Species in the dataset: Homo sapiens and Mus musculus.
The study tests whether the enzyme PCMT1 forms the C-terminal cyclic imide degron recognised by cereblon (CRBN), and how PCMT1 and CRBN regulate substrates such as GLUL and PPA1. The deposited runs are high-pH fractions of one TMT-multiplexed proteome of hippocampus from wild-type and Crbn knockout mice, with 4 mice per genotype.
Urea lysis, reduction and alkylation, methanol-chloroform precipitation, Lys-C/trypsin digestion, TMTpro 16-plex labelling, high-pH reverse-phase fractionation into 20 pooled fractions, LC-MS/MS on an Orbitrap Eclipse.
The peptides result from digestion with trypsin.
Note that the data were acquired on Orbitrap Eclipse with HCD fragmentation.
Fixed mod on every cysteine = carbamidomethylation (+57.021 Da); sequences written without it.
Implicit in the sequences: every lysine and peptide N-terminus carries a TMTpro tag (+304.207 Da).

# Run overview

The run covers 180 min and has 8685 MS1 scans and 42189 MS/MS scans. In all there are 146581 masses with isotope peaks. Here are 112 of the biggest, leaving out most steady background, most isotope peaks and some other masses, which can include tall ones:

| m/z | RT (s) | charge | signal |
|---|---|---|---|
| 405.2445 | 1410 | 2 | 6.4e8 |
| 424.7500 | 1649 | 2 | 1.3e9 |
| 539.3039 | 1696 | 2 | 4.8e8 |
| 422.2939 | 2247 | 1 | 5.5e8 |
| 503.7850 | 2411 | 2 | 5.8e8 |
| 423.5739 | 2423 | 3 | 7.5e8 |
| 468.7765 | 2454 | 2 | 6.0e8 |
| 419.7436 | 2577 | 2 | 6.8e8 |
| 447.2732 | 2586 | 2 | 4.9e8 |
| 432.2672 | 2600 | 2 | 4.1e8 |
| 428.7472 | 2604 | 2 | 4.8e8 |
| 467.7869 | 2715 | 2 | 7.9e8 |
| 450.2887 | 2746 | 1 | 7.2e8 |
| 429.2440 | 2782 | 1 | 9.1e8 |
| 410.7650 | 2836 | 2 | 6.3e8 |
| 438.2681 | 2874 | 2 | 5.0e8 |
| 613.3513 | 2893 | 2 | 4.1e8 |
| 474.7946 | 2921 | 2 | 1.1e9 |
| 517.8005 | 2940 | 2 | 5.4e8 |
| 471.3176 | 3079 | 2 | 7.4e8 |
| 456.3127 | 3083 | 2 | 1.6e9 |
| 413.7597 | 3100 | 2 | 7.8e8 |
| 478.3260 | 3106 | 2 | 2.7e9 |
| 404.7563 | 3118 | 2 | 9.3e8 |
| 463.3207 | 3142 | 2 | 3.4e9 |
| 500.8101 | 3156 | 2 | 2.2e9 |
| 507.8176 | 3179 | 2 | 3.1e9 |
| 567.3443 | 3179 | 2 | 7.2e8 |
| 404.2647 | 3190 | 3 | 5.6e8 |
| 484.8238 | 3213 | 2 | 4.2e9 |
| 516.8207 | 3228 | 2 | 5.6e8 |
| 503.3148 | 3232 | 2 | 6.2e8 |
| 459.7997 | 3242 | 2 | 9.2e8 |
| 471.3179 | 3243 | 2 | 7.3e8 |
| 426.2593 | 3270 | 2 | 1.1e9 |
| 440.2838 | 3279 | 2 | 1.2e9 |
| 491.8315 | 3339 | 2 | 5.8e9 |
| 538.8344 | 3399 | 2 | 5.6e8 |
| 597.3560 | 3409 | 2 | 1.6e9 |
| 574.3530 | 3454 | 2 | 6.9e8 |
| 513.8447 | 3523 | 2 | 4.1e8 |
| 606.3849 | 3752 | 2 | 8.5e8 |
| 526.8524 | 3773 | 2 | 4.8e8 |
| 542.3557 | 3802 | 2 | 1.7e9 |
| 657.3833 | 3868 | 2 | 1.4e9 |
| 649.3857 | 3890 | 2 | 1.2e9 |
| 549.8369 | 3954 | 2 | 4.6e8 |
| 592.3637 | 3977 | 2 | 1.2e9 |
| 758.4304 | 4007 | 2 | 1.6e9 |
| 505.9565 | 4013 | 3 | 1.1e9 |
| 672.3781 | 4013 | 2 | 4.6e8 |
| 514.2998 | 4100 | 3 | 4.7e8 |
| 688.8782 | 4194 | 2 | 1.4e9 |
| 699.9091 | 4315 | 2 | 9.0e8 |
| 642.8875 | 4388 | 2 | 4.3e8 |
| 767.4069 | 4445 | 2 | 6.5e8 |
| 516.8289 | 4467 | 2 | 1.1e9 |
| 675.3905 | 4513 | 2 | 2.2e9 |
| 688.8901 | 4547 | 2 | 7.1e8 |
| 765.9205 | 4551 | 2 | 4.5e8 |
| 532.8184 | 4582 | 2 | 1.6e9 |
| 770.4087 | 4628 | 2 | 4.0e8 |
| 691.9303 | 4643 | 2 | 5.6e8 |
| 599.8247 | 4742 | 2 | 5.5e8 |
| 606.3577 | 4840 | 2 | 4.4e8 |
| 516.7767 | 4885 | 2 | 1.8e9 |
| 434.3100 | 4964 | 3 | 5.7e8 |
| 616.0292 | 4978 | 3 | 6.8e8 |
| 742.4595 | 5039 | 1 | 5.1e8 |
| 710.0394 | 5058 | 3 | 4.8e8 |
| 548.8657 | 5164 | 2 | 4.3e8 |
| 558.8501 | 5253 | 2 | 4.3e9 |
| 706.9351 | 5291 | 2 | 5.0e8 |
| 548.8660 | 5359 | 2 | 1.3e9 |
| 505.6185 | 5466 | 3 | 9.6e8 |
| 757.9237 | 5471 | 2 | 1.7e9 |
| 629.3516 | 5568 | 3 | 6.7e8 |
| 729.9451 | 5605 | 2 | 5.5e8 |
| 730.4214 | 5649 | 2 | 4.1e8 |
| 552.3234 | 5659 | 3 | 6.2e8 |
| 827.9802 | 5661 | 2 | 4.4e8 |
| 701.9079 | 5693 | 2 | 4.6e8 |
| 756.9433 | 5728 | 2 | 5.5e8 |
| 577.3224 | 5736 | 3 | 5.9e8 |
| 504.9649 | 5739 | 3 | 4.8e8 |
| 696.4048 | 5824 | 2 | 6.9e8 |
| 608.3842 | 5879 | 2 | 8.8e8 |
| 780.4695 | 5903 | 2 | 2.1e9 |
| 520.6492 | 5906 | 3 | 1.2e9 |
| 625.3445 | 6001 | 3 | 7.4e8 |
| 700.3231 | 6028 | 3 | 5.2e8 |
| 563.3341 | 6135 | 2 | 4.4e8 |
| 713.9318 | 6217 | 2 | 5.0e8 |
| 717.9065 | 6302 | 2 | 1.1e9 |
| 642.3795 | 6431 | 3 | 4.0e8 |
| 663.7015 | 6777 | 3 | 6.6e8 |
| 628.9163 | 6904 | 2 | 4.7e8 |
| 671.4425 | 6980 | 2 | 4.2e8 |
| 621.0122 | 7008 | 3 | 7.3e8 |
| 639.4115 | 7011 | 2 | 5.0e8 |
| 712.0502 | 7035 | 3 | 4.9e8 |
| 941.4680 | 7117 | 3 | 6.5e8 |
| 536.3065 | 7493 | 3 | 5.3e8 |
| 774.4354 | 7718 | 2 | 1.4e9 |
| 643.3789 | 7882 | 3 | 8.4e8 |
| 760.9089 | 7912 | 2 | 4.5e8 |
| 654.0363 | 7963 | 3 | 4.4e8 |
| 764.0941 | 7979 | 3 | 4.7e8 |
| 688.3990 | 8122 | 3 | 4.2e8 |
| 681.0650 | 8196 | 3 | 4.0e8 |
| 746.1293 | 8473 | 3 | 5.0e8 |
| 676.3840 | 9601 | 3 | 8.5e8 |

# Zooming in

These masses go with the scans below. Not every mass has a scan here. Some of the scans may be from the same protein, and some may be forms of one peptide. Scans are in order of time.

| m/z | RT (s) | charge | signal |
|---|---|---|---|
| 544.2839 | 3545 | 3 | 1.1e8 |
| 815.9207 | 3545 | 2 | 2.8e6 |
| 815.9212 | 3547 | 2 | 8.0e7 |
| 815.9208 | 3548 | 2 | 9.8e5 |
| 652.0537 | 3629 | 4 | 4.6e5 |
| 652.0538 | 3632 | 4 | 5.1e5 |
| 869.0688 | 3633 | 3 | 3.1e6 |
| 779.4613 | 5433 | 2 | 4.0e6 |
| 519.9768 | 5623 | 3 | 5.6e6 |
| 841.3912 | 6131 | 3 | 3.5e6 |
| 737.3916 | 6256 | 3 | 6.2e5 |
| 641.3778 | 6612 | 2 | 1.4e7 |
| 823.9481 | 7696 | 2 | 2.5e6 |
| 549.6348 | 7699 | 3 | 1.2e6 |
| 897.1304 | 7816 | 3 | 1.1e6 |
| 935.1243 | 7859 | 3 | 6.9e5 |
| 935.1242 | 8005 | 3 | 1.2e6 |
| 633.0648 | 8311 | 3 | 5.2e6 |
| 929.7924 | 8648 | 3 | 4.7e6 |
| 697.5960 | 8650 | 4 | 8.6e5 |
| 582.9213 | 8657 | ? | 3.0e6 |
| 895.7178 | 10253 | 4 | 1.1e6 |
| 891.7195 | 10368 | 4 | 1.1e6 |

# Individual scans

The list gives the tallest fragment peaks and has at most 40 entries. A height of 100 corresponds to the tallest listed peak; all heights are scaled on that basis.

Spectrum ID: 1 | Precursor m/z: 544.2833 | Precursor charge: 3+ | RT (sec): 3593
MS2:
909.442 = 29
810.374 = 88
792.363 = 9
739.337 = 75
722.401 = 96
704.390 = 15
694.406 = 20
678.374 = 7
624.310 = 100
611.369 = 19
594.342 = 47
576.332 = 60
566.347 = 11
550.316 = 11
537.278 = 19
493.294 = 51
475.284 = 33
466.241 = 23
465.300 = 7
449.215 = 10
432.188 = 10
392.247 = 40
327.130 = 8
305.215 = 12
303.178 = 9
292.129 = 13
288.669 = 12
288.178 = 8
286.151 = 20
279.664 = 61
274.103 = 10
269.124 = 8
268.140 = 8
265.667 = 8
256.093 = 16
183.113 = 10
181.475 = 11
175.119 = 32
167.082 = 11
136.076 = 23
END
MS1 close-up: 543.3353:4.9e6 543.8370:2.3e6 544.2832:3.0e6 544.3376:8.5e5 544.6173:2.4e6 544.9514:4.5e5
Fragment assignments:
* 136.076 = imm Y
* 175.119 = y1
* 256.093 = int. ADS-H2O
* 274.103 = int. ADS
* 286.151 = y2-NH3
* 292.129 = int. YQ
* 303.178 = y2
* 305.215 = whole tag
* 392.247 = b1
* 449.215 = y3-NH3
* 465.300 = a2
* 466.241 = y3
* 475.284 = b2-H2O
* 493.294 = b2
* 537.278 = y4
* 566.347 = a3
* 576.332 = b3-H2O
* 594.342 = b3
* 624.310 = y5
* 694.406 = a4
* 704.390 = b4-H2O
* 722.401 = b4
* 739.337 = y6
* 792.363 = y7-H2O
* 810.374 = y7
* 909.442 = y8
Assignment: STTQVADSAYQR
How sure: 99%
Source protein: Exocyst complex component 4 (Exoc4, O35382)

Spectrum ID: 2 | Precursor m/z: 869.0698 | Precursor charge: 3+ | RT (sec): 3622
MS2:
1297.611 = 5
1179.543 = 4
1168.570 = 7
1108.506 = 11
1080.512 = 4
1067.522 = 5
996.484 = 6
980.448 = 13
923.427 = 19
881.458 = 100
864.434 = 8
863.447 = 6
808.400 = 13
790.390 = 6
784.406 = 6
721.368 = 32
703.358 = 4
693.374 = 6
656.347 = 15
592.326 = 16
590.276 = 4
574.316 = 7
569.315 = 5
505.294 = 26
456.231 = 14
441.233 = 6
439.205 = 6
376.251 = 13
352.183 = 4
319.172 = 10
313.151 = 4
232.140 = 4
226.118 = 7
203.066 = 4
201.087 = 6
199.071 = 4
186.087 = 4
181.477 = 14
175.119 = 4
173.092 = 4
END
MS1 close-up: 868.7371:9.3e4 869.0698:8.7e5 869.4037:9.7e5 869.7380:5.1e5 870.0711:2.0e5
Fragment assignments:
* 173.092 = int. TA
* 175.119 = y1
* 186.087 = int. GQ
* 201.087 = int. AE
* 203.066 = int. SD
* 226.118 = int. PQ
* 232.140 = y2
* 313.151 = int. PQS
* 319.172 = y3
* 376.251 = b1
* 439.205 = y4-NH3
* 441.233 = y8++
* 456.231 = y4
* 505.294 = b2
* 569.315 = y5
* 574.316 = b3-H2O
* 592.326 = b3
* 656.347 = y6
* 693.374 = a4
* 703.358 = b4-H2O
* 721.368 = b4
* 784.406 = y7
* 790.390 = b5-H2O
* 808.400 = b5
* 863.447 = y8-H2O
* 864.434 = y8-NH3
* 881.458 = y8
* 923.427 = b6
* 980.448 = b7
* 996.484 = y9
* 1067.522 = y10
* 1080.512 = a8
* 1108.506 = b8
* 1168.570 = y11
* 1179.543 = b9
* 1297.611 = y12
Assignment: AESESDGQAEETADPQSLHSGR
How sure: 99%
Source protein: Eukaryotic translation initiation factor 4 gamma 3 (Eif4g3, Q80XI3)

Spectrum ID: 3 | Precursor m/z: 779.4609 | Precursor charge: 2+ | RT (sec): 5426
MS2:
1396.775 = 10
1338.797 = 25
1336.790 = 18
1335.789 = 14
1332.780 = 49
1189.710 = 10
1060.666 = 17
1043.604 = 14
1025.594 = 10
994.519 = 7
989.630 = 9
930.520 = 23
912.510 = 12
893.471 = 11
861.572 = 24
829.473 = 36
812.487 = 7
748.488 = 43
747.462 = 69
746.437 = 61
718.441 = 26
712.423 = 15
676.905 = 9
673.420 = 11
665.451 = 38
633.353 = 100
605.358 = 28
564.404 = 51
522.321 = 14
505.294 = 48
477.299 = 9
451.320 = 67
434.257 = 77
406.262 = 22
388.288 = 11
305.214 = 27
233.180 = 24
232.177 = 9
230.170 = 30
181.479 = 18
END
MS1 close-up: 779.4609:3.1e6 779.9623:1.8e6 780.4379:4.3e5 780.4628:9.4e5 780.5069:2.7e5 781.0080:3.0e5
Fragment assignments:
* 305.214 = whole tag
* 406.262 = a1
* 434.257 = b1
* 451.320 = y1
* 477.299 = a2
* 505.294 = b2
* 564.404 = y2
* 605.358 = a3
* 633.353 = b3
* 665.451 = y3
* 718.441 = a4
* 746.437 = b4
* 747.462 = precursor-CH4SO++
* 748.488 = y4-CH4SO
* 812.487 = y4
* 829.473 = b5-CH4SO
* 861.572 = y5-CH4SO
* 893.471 = b5
* 930.520 = b6-CH4SO
* 989.630 = y6-CH4SO
* 994.519 = b6
* 1043.604 = b7-CH4SO
* 1060.666 = y7-CH4SO
Assignment: EAQLM(+15.99)TLK
How sure: 99%
Source protein: Glycerol-3-phosphate dehydrogenase, mitochondrial (Gpd2, Q64521)

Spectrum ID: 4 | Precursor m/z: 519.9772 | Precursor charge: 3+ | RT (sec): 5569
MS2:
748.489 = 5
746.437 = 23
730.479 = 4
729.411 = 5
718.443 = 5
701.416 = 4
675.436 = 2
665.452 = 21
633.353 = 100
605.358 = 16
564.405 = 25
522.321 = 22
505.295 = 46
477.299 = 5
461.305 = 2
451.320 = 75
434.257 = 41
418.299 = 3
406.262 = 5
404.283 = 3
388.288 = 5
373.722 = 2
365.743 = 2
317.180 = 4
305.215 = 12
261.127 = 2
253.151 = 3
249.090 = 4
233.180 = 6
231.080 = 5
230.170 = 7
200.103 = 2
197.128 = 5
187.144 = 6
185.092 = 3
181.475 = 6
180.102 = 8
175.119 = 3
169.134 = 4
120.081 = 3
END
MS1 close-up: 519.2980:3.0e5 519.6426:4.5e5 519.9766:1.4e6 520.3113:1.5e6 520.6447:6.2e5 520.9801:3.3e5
Same neutral mass as scan 3, in a different charge state, but 2 min later. Shared peaks include that scan's b1, b2, b3, b4, y1, y2 and y3.
Fragment assignments:
* 200.103 = int. AQ
* 231.080 = int. M(+15.99)T-H2O
* 249.090 = int. M(+15.99)T
* 261.127 = int. LM(+15.99)
* 305.215 = whole tag
* 406.262 = a1
* 434.257 = b1
* 451.320 = y1
* 477.299 = a2
* 505.295 = b2
* 564.405 = y2
* 605.358 = a3
* 633.353 = b3
* 665.452 = y3
* 718.443 = a4
* 729.411 = b4-NH3
* 746.437 = b4
* 748.489 = y4-CH4SO
Assignment: EAQLM(+15.99)TLK
How sure: 99%
Source protein: Glycerol-3-phosphate dehydrogenase, mitochondrial (Gpd2, Q64521)

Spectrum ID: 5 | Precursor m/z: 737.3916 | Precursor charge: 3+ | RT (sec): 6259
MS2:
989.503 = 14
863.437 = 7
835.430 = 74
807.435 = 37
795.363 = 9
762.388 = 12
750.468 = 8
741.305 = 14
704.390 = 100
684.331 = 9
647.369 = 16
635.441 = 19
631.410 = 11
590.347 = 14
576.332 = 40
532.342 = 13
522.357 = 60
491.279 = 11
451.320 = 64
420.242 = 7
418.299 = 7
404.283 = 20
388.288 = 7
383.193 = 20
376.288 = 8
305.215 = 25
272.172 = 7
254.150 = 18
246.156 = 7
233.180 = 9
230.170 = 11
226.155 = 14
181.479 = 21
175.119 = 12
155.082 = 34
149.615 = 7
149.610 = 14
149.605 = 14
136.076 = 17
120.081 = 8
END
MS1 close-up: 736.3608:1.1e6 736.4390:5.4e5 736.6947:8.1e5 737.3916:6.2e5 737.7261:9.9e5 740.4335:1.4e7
Fragment assignments:
* 155.082 = int. PG
* 254.150 = int. PGV
* 305.215 = whole tag
* 376.288 = a1
* 383.193 = int. PGVE
* 404.283 = b1
* 451.320 = y1
* 522.357 = y2
* 576.332 = b3
* 635.441 = y3
* 647.369 = b4
* 704.390 = b5
* 750.468 = y4
* 807.435 = a6
* 835.430 = b6
* 989.503 = b8
Assignment: VGDAGMPGVEENDLAK
How sure: 99%
Source protein: Protein GOLM2 (Golm2, Q6P2L7)

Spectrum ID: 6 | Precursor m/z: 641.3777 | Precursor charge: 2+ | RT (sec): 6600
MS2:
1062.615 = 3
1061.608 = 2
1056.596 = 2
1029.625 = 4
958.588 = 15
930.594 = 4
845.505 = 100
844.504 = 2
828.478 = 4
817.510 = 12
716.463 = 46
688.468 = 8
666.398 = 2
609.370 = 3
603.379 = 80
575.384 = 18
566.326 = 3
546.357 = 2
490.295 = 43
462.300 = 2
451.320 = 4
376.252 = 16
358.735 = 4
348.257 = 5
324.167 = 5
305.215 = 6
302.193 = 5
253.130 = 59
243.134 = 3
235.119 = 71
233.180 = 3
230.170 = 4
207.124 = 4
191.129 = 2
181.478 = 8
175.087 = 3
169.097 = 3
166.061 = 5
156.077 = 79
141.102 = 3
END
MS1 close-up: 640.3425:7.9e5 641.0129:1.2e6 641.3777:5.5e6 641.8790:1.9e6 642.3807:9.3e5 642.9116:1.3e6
Fragment assignments:
* 141.102 = int. AP-CO
* 156.077 = y1
* 169.097 = int. AP
* 235.119 = y2-H2O
* 243.134 = int. LE
* 253.130 = y2
* 305.215 = whole tag
* 324.167 = y3
* 348.257 = a1
* 376.252 = b1
* 462.300 = a2
* 490.295 = b2
* 575.384 = a3
* 603.379 = b3
* 688.468 = a4
* 716.463 = b4
* 817.510 = a5
* 828.478 = b5-NH3
* 845.505 = b5
* 930.594 = a6
* 958.588 = b6
* 1029.625 = b7
Assignment: ANLLEIAPH
How sure: 99%
Source protein: Glycerol-3-phosphate dehydrogenase, mitochondrial (Gpd2, Q64521)

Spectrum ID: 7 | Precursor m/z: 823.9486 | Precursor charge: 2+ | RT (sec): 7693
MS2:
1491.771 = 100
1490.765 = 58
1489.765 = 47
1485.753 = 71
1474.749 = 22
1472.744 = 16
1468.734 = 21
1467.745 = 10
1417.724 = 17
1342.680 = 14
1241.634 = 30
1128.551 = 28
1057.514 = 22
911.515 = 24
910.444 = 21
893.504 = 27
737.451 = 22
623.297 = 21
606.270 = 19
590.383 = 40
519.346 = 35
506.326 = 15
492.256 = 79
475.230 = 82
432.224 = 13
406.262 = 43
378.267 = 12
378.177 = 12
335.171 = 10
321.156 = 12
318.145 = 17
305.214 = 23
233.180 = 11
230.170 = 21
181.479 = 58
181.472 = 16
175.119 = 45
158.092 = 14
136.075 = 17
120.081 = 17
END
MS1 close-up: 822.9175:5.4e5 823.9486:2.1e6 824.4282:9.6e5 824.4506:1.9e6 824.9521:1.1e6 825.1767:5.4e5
Fragment assignments:
* 120.081 = imm F
* 136.075 = imm Y
* 158.092 = y1-NH3
* 175.119 = y1
* 305.214 = whole tag
* 318.145 = int. PGY
* 321.156 = y2-NH3
* 378.177 = y3-NH3
* 378.267 = a1
* 406.262 = b1
* 475.230 = y4-NH3
* 492.256 = y4
* 519.346 = b2
* 590.383 = b3
* 606.270 = y5-NH3
* 623.297 = y5
* 737.451 = b4
* 893.504 = b6-H2O
* 910.444 = y8
* 911.515 = b6
* 1057.514 = y9
* 1128.551 = y10
* 1241.634 = y11
Assignment: TLAFSSIMPGYR
How sure: 99%
Source protein: 1-phosphatidylinositol 4,5-bisphosphate phosphodiesterase eta-2 (Plch2, A2AP18)

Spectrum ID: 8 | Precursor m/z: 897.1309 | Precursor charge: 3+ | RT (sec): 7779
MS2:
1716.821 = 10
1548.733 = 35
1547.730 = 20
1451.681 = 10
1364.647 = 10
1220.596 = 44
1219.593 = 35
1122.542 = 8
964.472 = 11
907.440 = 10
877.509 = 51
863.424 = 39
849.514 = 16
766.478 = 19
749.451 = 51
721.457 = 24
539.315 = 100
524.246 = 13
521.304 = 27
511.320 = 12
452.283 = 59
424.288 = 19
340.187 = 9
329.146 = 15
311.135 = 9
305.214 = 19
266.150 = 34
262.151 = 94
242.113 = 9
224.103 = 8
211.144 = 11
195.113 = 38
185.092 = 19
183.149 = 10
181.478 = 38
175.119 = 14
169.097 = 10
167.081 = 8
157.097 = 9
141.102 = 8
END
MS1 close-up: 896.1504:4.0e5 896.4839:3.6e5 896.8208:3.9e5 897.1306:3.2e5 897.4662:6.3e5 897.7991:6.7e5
Fragment assignments:
* 141.102 = int. PA-CO
* 157.097 = int. SP-CO
* 167.081 = int. SP-H2O
* 169.097 = int. PA
* 175.119 = y1
* 183.149 = int. PL-CO
* 185.092 = int. SP
* 195.113 = int. PP
* 211.144 = int. PL
* 224.103 = int. PSG-H2O
* 242.113 = int. PSG
* 262.151 = y2
* 266.150 = int. PPA
* 305.214 = whole tag
* 329.146 = int. PSGS
* 340.187 = int. PLE
* 424.288 = a1
* 452.283 = b1
* 511.320 = a2
* 521.304 = b2-H2O
* 524.246 = y4
* 539.315 = b2
* 721.457 = a4
* 749.451 = b4
* 849.514 = a5
* 863.424 = y7
* 877.509 = b5
* 964.472 = y8
* 1122.542 = y10
* 1219.593 = y11
* 1220.596 = y11 M+1
* 1547.730 = y15
* 1548.733 = y15 M+1
Assignment: FSPLQPPAPSGSPSATPLEFDSR
How sure: 99%
Source protein: Eukaryotic translation initiation factor 4 gamma 3 (Eif4g3, Q80XI3)

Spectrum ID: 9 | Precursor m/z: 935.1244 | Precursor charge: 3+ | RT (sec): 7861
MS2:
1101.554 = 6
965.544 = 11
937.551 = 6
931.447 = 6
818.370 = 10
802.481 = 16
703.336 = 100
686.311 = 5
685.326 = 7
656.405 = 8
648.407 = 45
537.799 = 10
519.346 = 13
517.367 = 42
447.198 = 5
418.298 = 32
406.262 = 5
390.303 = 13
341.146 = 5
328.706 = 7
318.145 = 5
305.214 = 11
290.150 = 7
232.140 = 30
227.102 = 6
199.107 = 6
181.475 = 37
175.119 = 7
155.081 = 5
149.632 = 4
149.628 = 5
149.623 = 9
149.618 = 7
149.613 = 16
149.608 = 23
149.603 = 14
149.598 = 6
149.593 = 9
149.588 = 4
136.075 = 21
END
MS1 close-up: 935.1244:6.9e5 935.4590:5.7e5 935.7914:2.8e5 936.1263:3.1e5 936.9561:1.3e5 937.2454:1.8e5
Fragment assignments:
* 136.075 = imm Y
* 155.081 = int. PG
* 175.119 = y1
* 199.107 = int. PE-CO
* 227.102 = int. PE
* 232.140 = y2
* 305.214 = whole tag
* 318.145 = int. PGY
* 341.146 = int. PEN
* 390.303 = a1
* 418.298 = b1
* 517.367 = b2
* 648.407 = b3
* 685.326 = y7-H2O
* 686.311 = y7-NH3
* 703.336 = y7
* 802.481 = b5
* 818.370 = y8
* 931.447 = y9
* 937.551 = a6
* 965.544 = b6
* 1101.554 = y11
Assignment: IVMPGYYSPENM(+15.99)GLLDPATSDGR
How sure: 90%
Other contenders: IVMPGYYSP(+15.99)ENMGLLDPATSDGR, probability 5%
Source protein: Glycerol-3-phosphate dehydrogenase, mitochondrial (Gpd2, Q64521)

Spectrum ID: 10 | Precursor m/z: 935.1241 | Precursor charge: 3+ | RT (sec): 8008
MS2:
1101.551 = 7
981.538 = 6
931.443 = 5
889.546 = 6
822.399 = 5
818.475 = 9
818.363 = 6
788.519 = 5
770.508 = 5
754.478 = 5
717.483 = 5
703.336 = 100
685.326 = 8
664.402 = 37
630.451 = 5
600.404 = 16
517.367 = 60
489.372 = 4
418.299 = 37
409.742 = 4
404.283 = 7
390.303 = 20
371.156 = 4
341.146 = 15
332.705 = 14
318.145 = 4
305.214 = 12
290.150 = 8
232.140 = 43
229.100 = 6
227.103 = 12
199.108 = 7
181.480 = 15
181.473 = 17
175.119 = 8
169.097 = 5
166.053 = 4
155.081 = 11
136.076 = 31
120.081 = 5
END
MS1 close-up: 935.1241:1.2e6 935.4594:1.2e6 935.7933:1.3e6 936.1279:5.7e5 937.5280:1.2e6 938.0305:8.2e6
The same precursor as scan 9, but 2 min later. A modification may sit on another residue here, which would move the fragments between the two sites. The peaks in common include that scan's b1, b2, y1, y2, y7, y8, y9 and y11.
Fragment assignments:
* 136.076 = imm Y
* 155.081 = int. PG
* 169.097 = int. PA
* 175.119 = y1
* 199.108 = int. PE-CO
* 227.103 = int. PE
* 232.140 = y2
* 305.214 = whole tag
* 318.145 = int. PGY
* 341.146 = int. PEN
* 390.303 = a1
* 418.299 = b1
* 489.372 = a2
* 517.367 = b2
* 600.404 = b3-CH4SO
* 664.402 = b3
* 685.326 = y7-H2O
* 703.336 = y7
* 754.478 = b5-CH4SO
* 818.363 = y8
* 818.475 = b5
* 931.443 = y9
* 981.538 = b6
* 1101.551 = y11
Assignment: IVM(+15.99)PGYYSPENMGLLDPATSDGR
How sure: 99%
Source protein: Glycerol-3-phosphate dehydrogenase, mitochondrial (Gpd2, Q64521)

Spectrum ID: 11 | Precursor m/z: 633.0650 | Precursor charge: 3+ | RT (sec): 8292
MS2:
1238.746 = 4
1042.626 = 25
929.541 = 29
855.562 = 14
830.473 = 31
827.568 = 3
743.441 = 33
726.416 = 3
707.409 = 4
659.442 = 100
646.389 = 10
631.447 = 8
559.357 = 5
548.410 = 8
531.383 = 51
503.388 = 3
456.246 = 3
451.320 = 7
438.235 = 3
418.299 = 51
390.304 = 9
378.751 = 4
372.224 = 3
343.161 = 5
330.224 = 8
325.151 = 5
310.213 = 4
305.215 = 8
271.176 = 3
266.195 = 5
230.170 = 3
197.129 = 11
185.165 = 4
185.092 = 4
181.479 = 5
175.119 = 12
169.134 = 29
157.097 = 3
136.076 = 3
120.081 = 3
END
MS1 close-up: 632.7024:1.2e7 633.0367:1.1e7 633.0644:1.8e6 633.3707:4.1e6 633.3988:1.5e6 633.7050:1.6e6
Fragment assignments:
* 157.097 = int. SP-CO
* 169.134 = int. PV-CO
* 175.119 = y1
* 185.092 = int. SP
* 197.129 = int. PV
* 271.176 = y2-NH3
* 305.215 = whole tag
* 310.213 = int. PVI
* 343.161 = int. PSGT
* 372.224 = y7++
* 390.304 = a1
* 418.299 = b1
* 456.246 = int. PSGTI
* 503.388 = a2
* 531.383 = b2
* 559.357 = y5
* 631.447 = a3
* 646.389 = y6
* 659.442 = b3
* 726.416 = y7-NH3
* 743.441 = y7
* 827.568 = a5
* 830.473 = y8
* 855.562 = b5
* 929.541 = y9
* 1042.626 = y10
* 1238.746 = y12
Assignment: LLQPVIVSPSGTILR
How sure: 99%
Source protein: Syntaxin-binding protein 5 (Stxbp5, Q8K400)

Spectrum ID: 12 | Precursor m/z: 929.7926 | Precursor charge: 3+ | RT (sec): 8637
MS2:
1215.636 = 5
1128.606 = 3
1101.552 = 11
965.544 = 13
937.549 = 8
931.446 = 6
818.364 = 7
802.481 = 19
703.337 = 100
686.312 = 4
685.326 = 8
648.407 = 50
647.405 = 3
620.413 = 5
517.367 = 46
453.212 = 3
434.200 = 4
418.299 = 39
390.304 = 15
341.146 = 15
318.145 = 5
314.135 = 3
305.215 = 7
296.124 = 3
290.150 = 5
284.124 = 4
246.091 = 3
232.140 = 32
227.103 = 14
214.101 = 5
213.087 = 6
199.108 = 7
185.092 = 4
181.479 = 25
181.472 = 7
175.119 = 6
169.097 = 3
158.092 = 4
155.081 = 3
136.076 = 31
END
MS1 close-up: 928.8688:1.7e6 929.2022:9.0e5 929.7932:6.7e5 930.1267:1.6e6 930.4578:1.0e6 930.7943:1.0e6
Relative to scan 10, the neutral mass is about 15.99 Da lighter. Shared peaks include that scan's b1, b2, y1, y2, y7, y8, y9 and y11. Shifted by that mass: that scan's b3 to 648.407, b5 to 802.481, b6 to 965.544.
Fragment assignments:
* 136.076 = imm Y
* 155.081 = int. PG
* 158.092 = y1-NH3
* 169.097 = int. PA
* 175.119 = y1
* 185.092 = int. SP
* 199.108 = int. PE-CO
* 213.087 = int. DP
* 227.103 = int. PE
* 232.140 = y2
* 246.091 = int. NM
* 284.124 = int. DPA
* 296.124 = int. SPE-H2O
* 305.215 = whole tag
* 314.135 = int. SPE
* 318.145 = int. PGY
* 341.146 = int. PEN
* 390.304 = a1
* 418.299 = b1
* 434.200 = y4
* 517.367 = b2
* 620.413 = a3
* 648.407 = b3
* 685.326 = y7-H2O
* 686.312 = y7-NH3
* 703.337 = y7
* 802.481 = b5
* 818.364 = y8
* 931.446 = y9
* 937.549 = a6
* 965.544 = b6
* 1101.552 = y11
* 1128.606 = b7
* 1215.636 = b8
Assignment: IVMPGYYSPENMGLLDPATSDGR
How sure: 99%
Source protein: Glycerol-3-phosphate dehydrogenase, mitochondrial (Gpd2, Q64521)

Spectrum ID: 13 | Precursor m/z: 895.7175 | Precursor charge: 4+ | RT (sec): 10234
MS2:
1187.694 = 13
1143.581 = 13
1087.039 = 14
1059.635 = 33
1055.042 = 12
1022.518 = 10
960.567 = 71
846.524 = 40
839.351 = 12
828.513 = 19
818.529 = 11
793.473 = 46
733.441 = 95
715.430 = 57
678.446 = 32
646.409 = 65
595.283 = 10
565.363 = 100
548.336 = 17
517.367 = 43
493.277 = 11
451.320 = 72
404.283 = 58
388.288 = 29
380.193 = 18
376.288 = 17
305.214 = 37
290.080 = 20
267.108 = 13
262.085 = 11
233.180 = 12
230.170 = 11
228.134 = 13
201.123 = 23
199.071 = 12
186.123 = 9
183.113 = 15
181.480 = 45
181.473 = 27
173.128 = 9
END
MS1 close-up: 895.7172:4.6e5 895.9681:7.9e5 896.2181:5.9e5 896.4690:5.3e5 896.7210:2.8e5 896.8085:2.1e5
Fragment assignments:
* 173.128 = int. SI-CO
* 183.113 = int. SI-H2O
* 201.123 = int. SI
* 228.134 = int. IN
* 262.085 = int. CE-CO
* 267.108 = int. HE
* 290.080 = int. CE
* 305.214 = whole tag
* 376.288 = a1
* 380.193 = int. LHE
* 404.283 = b1
* 451.320 = y1
* 493.277 = int. LHEI
* 517.367 = b2
* 548.336 = y2-NH3
* 565.363 = y2
* 646.409 = b3
* 678.446 = y3
* 715.430 = b4-H2O
* 733.441 = b4
* 793.473 = y4
* 818.529 = a5
* 828.513 = b5-H2O
* 846.524 = b5
* 960.567 = b6
* 1022.518 = b15++
* 1059.635 = b7
* 1087.039 = b16++
* 1143.581 = b17++
* 1187.694 = b8
Assignment: VLESINVQM(+15.99)DENTLHEILCEVDLNK
How sure: 99%
Source protein: Glycerol-3-phosphate dehydrogenase, mitochondrial (Gpd2, Q64521)

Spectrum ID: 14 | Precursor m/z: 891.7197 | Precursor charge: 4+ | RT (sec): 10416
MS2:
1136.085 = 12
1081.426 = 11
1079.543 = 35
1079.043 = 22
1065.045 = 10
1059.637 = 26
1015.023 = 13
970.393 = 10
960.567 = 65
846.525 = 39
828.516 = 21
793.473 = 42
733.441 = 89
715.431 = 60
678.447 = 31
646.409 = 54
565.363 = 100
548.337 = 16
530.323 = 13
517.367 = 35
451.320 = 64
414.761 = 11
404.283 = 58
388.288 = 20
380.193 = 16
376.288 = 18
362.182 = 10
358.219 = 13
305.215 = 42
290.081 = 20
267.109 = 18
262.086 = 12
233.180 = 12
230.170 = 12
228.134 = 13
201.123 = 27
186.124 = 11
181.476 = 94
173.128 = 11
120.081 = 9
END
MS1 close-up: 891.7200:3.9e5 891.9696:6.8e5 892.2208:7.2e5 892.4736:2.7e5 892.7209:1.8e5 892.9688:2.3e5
Against scan 13, this peptide measures about 15.99 Da lighter. The peaks in common include that scan's b4, b5, b6, b7, y1, y2, y3 and y4. Moved by the same mass, divided by the ion's charge: scan 13's b16++ to 1079.043.
Fragment assignments:
* 173.128 = int. SI-CO
* 201.123 = int. SI
* 228.134 = int. IN
* 262.086 = int. CE-CO
* 267.109 = int. HE
* 290.081 = int. CE
* 305.215 = whole tag
* 362.182 = int. LHE-H2O
* 376.288 = a1
* 380.193 = int. LHE
* 404.283 = b1
* 451.320 = y1
* 517.367 = b2
* 548.337 = y2-NH3
* 565.363 = y2
* 646.409 = b3
* 678.447 = y3
* 715.431 = b4-H2O
* 733.441 = b4
* 793.473 = y4
* 828.516 = b5-H2O
* 846.525 = b5
* 960.567 = b6
* 1059.637 = b7
* 1079.043 = b16++
* 1079.543 = b16++ M+1
Assignment: VLESINVQMDENTLHEILCEVDLNK
How sure: 99%
Source protein: Glycerol-3-phosphate dehydrogenase, mitochondrial (Gpd2, Q64521)

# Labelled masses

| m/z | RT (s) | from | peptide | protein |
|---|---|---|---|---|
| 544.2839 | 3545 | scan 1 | STTQVADSAYQR | Exoc4 |
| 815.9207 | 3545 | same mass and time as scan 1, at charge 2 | STTQVADSAYQR | Exoc4 |
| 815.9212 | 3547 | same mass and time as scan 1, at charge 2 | STTQVADSAYQR | Exoc4 |
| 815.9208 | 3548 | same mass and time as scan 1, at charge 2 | STTQVADSAYQR | Exoc4 |
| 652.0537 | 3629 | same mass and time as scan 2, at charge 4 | AESESDGQAEETADPQSLHSGR | Eif4g3 |
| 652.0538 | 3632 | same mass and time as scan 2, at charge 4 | AESESDGQAEETADPQSLHSGR | Eif4g3 |
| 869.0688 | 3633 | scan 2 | AESESDGQAEETADPQSLHSGR | Eif4g3 |
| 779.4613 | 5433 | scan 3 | EAQLM(+15.99)TLK | Gpd2 |
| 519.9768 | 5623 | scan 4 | EAQLM(+15.99)TLK | Gpd2 |
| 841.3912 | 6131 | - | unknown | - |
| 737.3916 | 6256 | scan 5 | VGDAGMPGVEENDLAK | Golm2 |
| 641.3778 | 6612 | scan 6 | ANLLEIAPH | Gpd2 |
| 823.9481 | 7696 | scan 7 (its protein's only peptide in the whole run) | TLAFSSIMPGYR | Plch2 (rests on one peptide) |
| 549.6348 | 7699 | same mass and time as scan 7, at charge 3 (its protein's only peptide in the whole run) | TLAFSSIMPGYR | Plch2 (rests on one peptide) |
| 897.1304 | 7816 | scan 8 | FSPLQPPAPSGSPSATPLEFDSR | Eif4g3 |
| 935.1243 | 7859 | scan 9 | IVMPGYYSPENM(+15.99)GLLDPATSDGR (site uncertain) | Gpd2 |
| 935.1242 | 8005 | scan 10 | IVM(+15.99)PGYYSPENMGLLDPATSDGR | Gpd2 |
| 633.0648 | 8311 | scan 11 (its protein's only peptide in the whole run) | LLQPVIVSPSGTILR | Stxbp5 (rests on one peptide) |
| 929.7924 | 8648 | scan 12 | IVMPGYYSPENMGLLDPATSDGR | Gpd2 |
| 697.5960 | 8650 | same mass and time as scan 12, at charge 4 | IVMPGYYSPENMGLLDPATSDGR | Gpd2 |
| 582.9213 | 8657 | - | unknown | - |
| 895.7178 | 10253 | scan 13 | VLESINVQM(+15.99)DENTLHEILCEVDLNK | Gpd2 |
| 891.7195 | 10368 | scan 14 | VLESINVQMDENTLHEILCEVDLNK | Gpd2 |

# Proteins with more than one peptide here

- Scans 2 and 8: 2 peptides of Eukaryotic translation initiation factor 4 gamma 3 (Eif4g3, Q80XI3). These scans cover residues 468-489 and 1096-1118 of its 1579 residues.
- Scans 3, 4, 6, 9, 10, 12, 13 and 14: 4 peptides of Glycerol-3-phosphate dehydrogenase, mitochondrial (Gpd2, Q64521). These scans cover residues 58-65, 145-153, 317-339 and 651-675 of its 727 residues.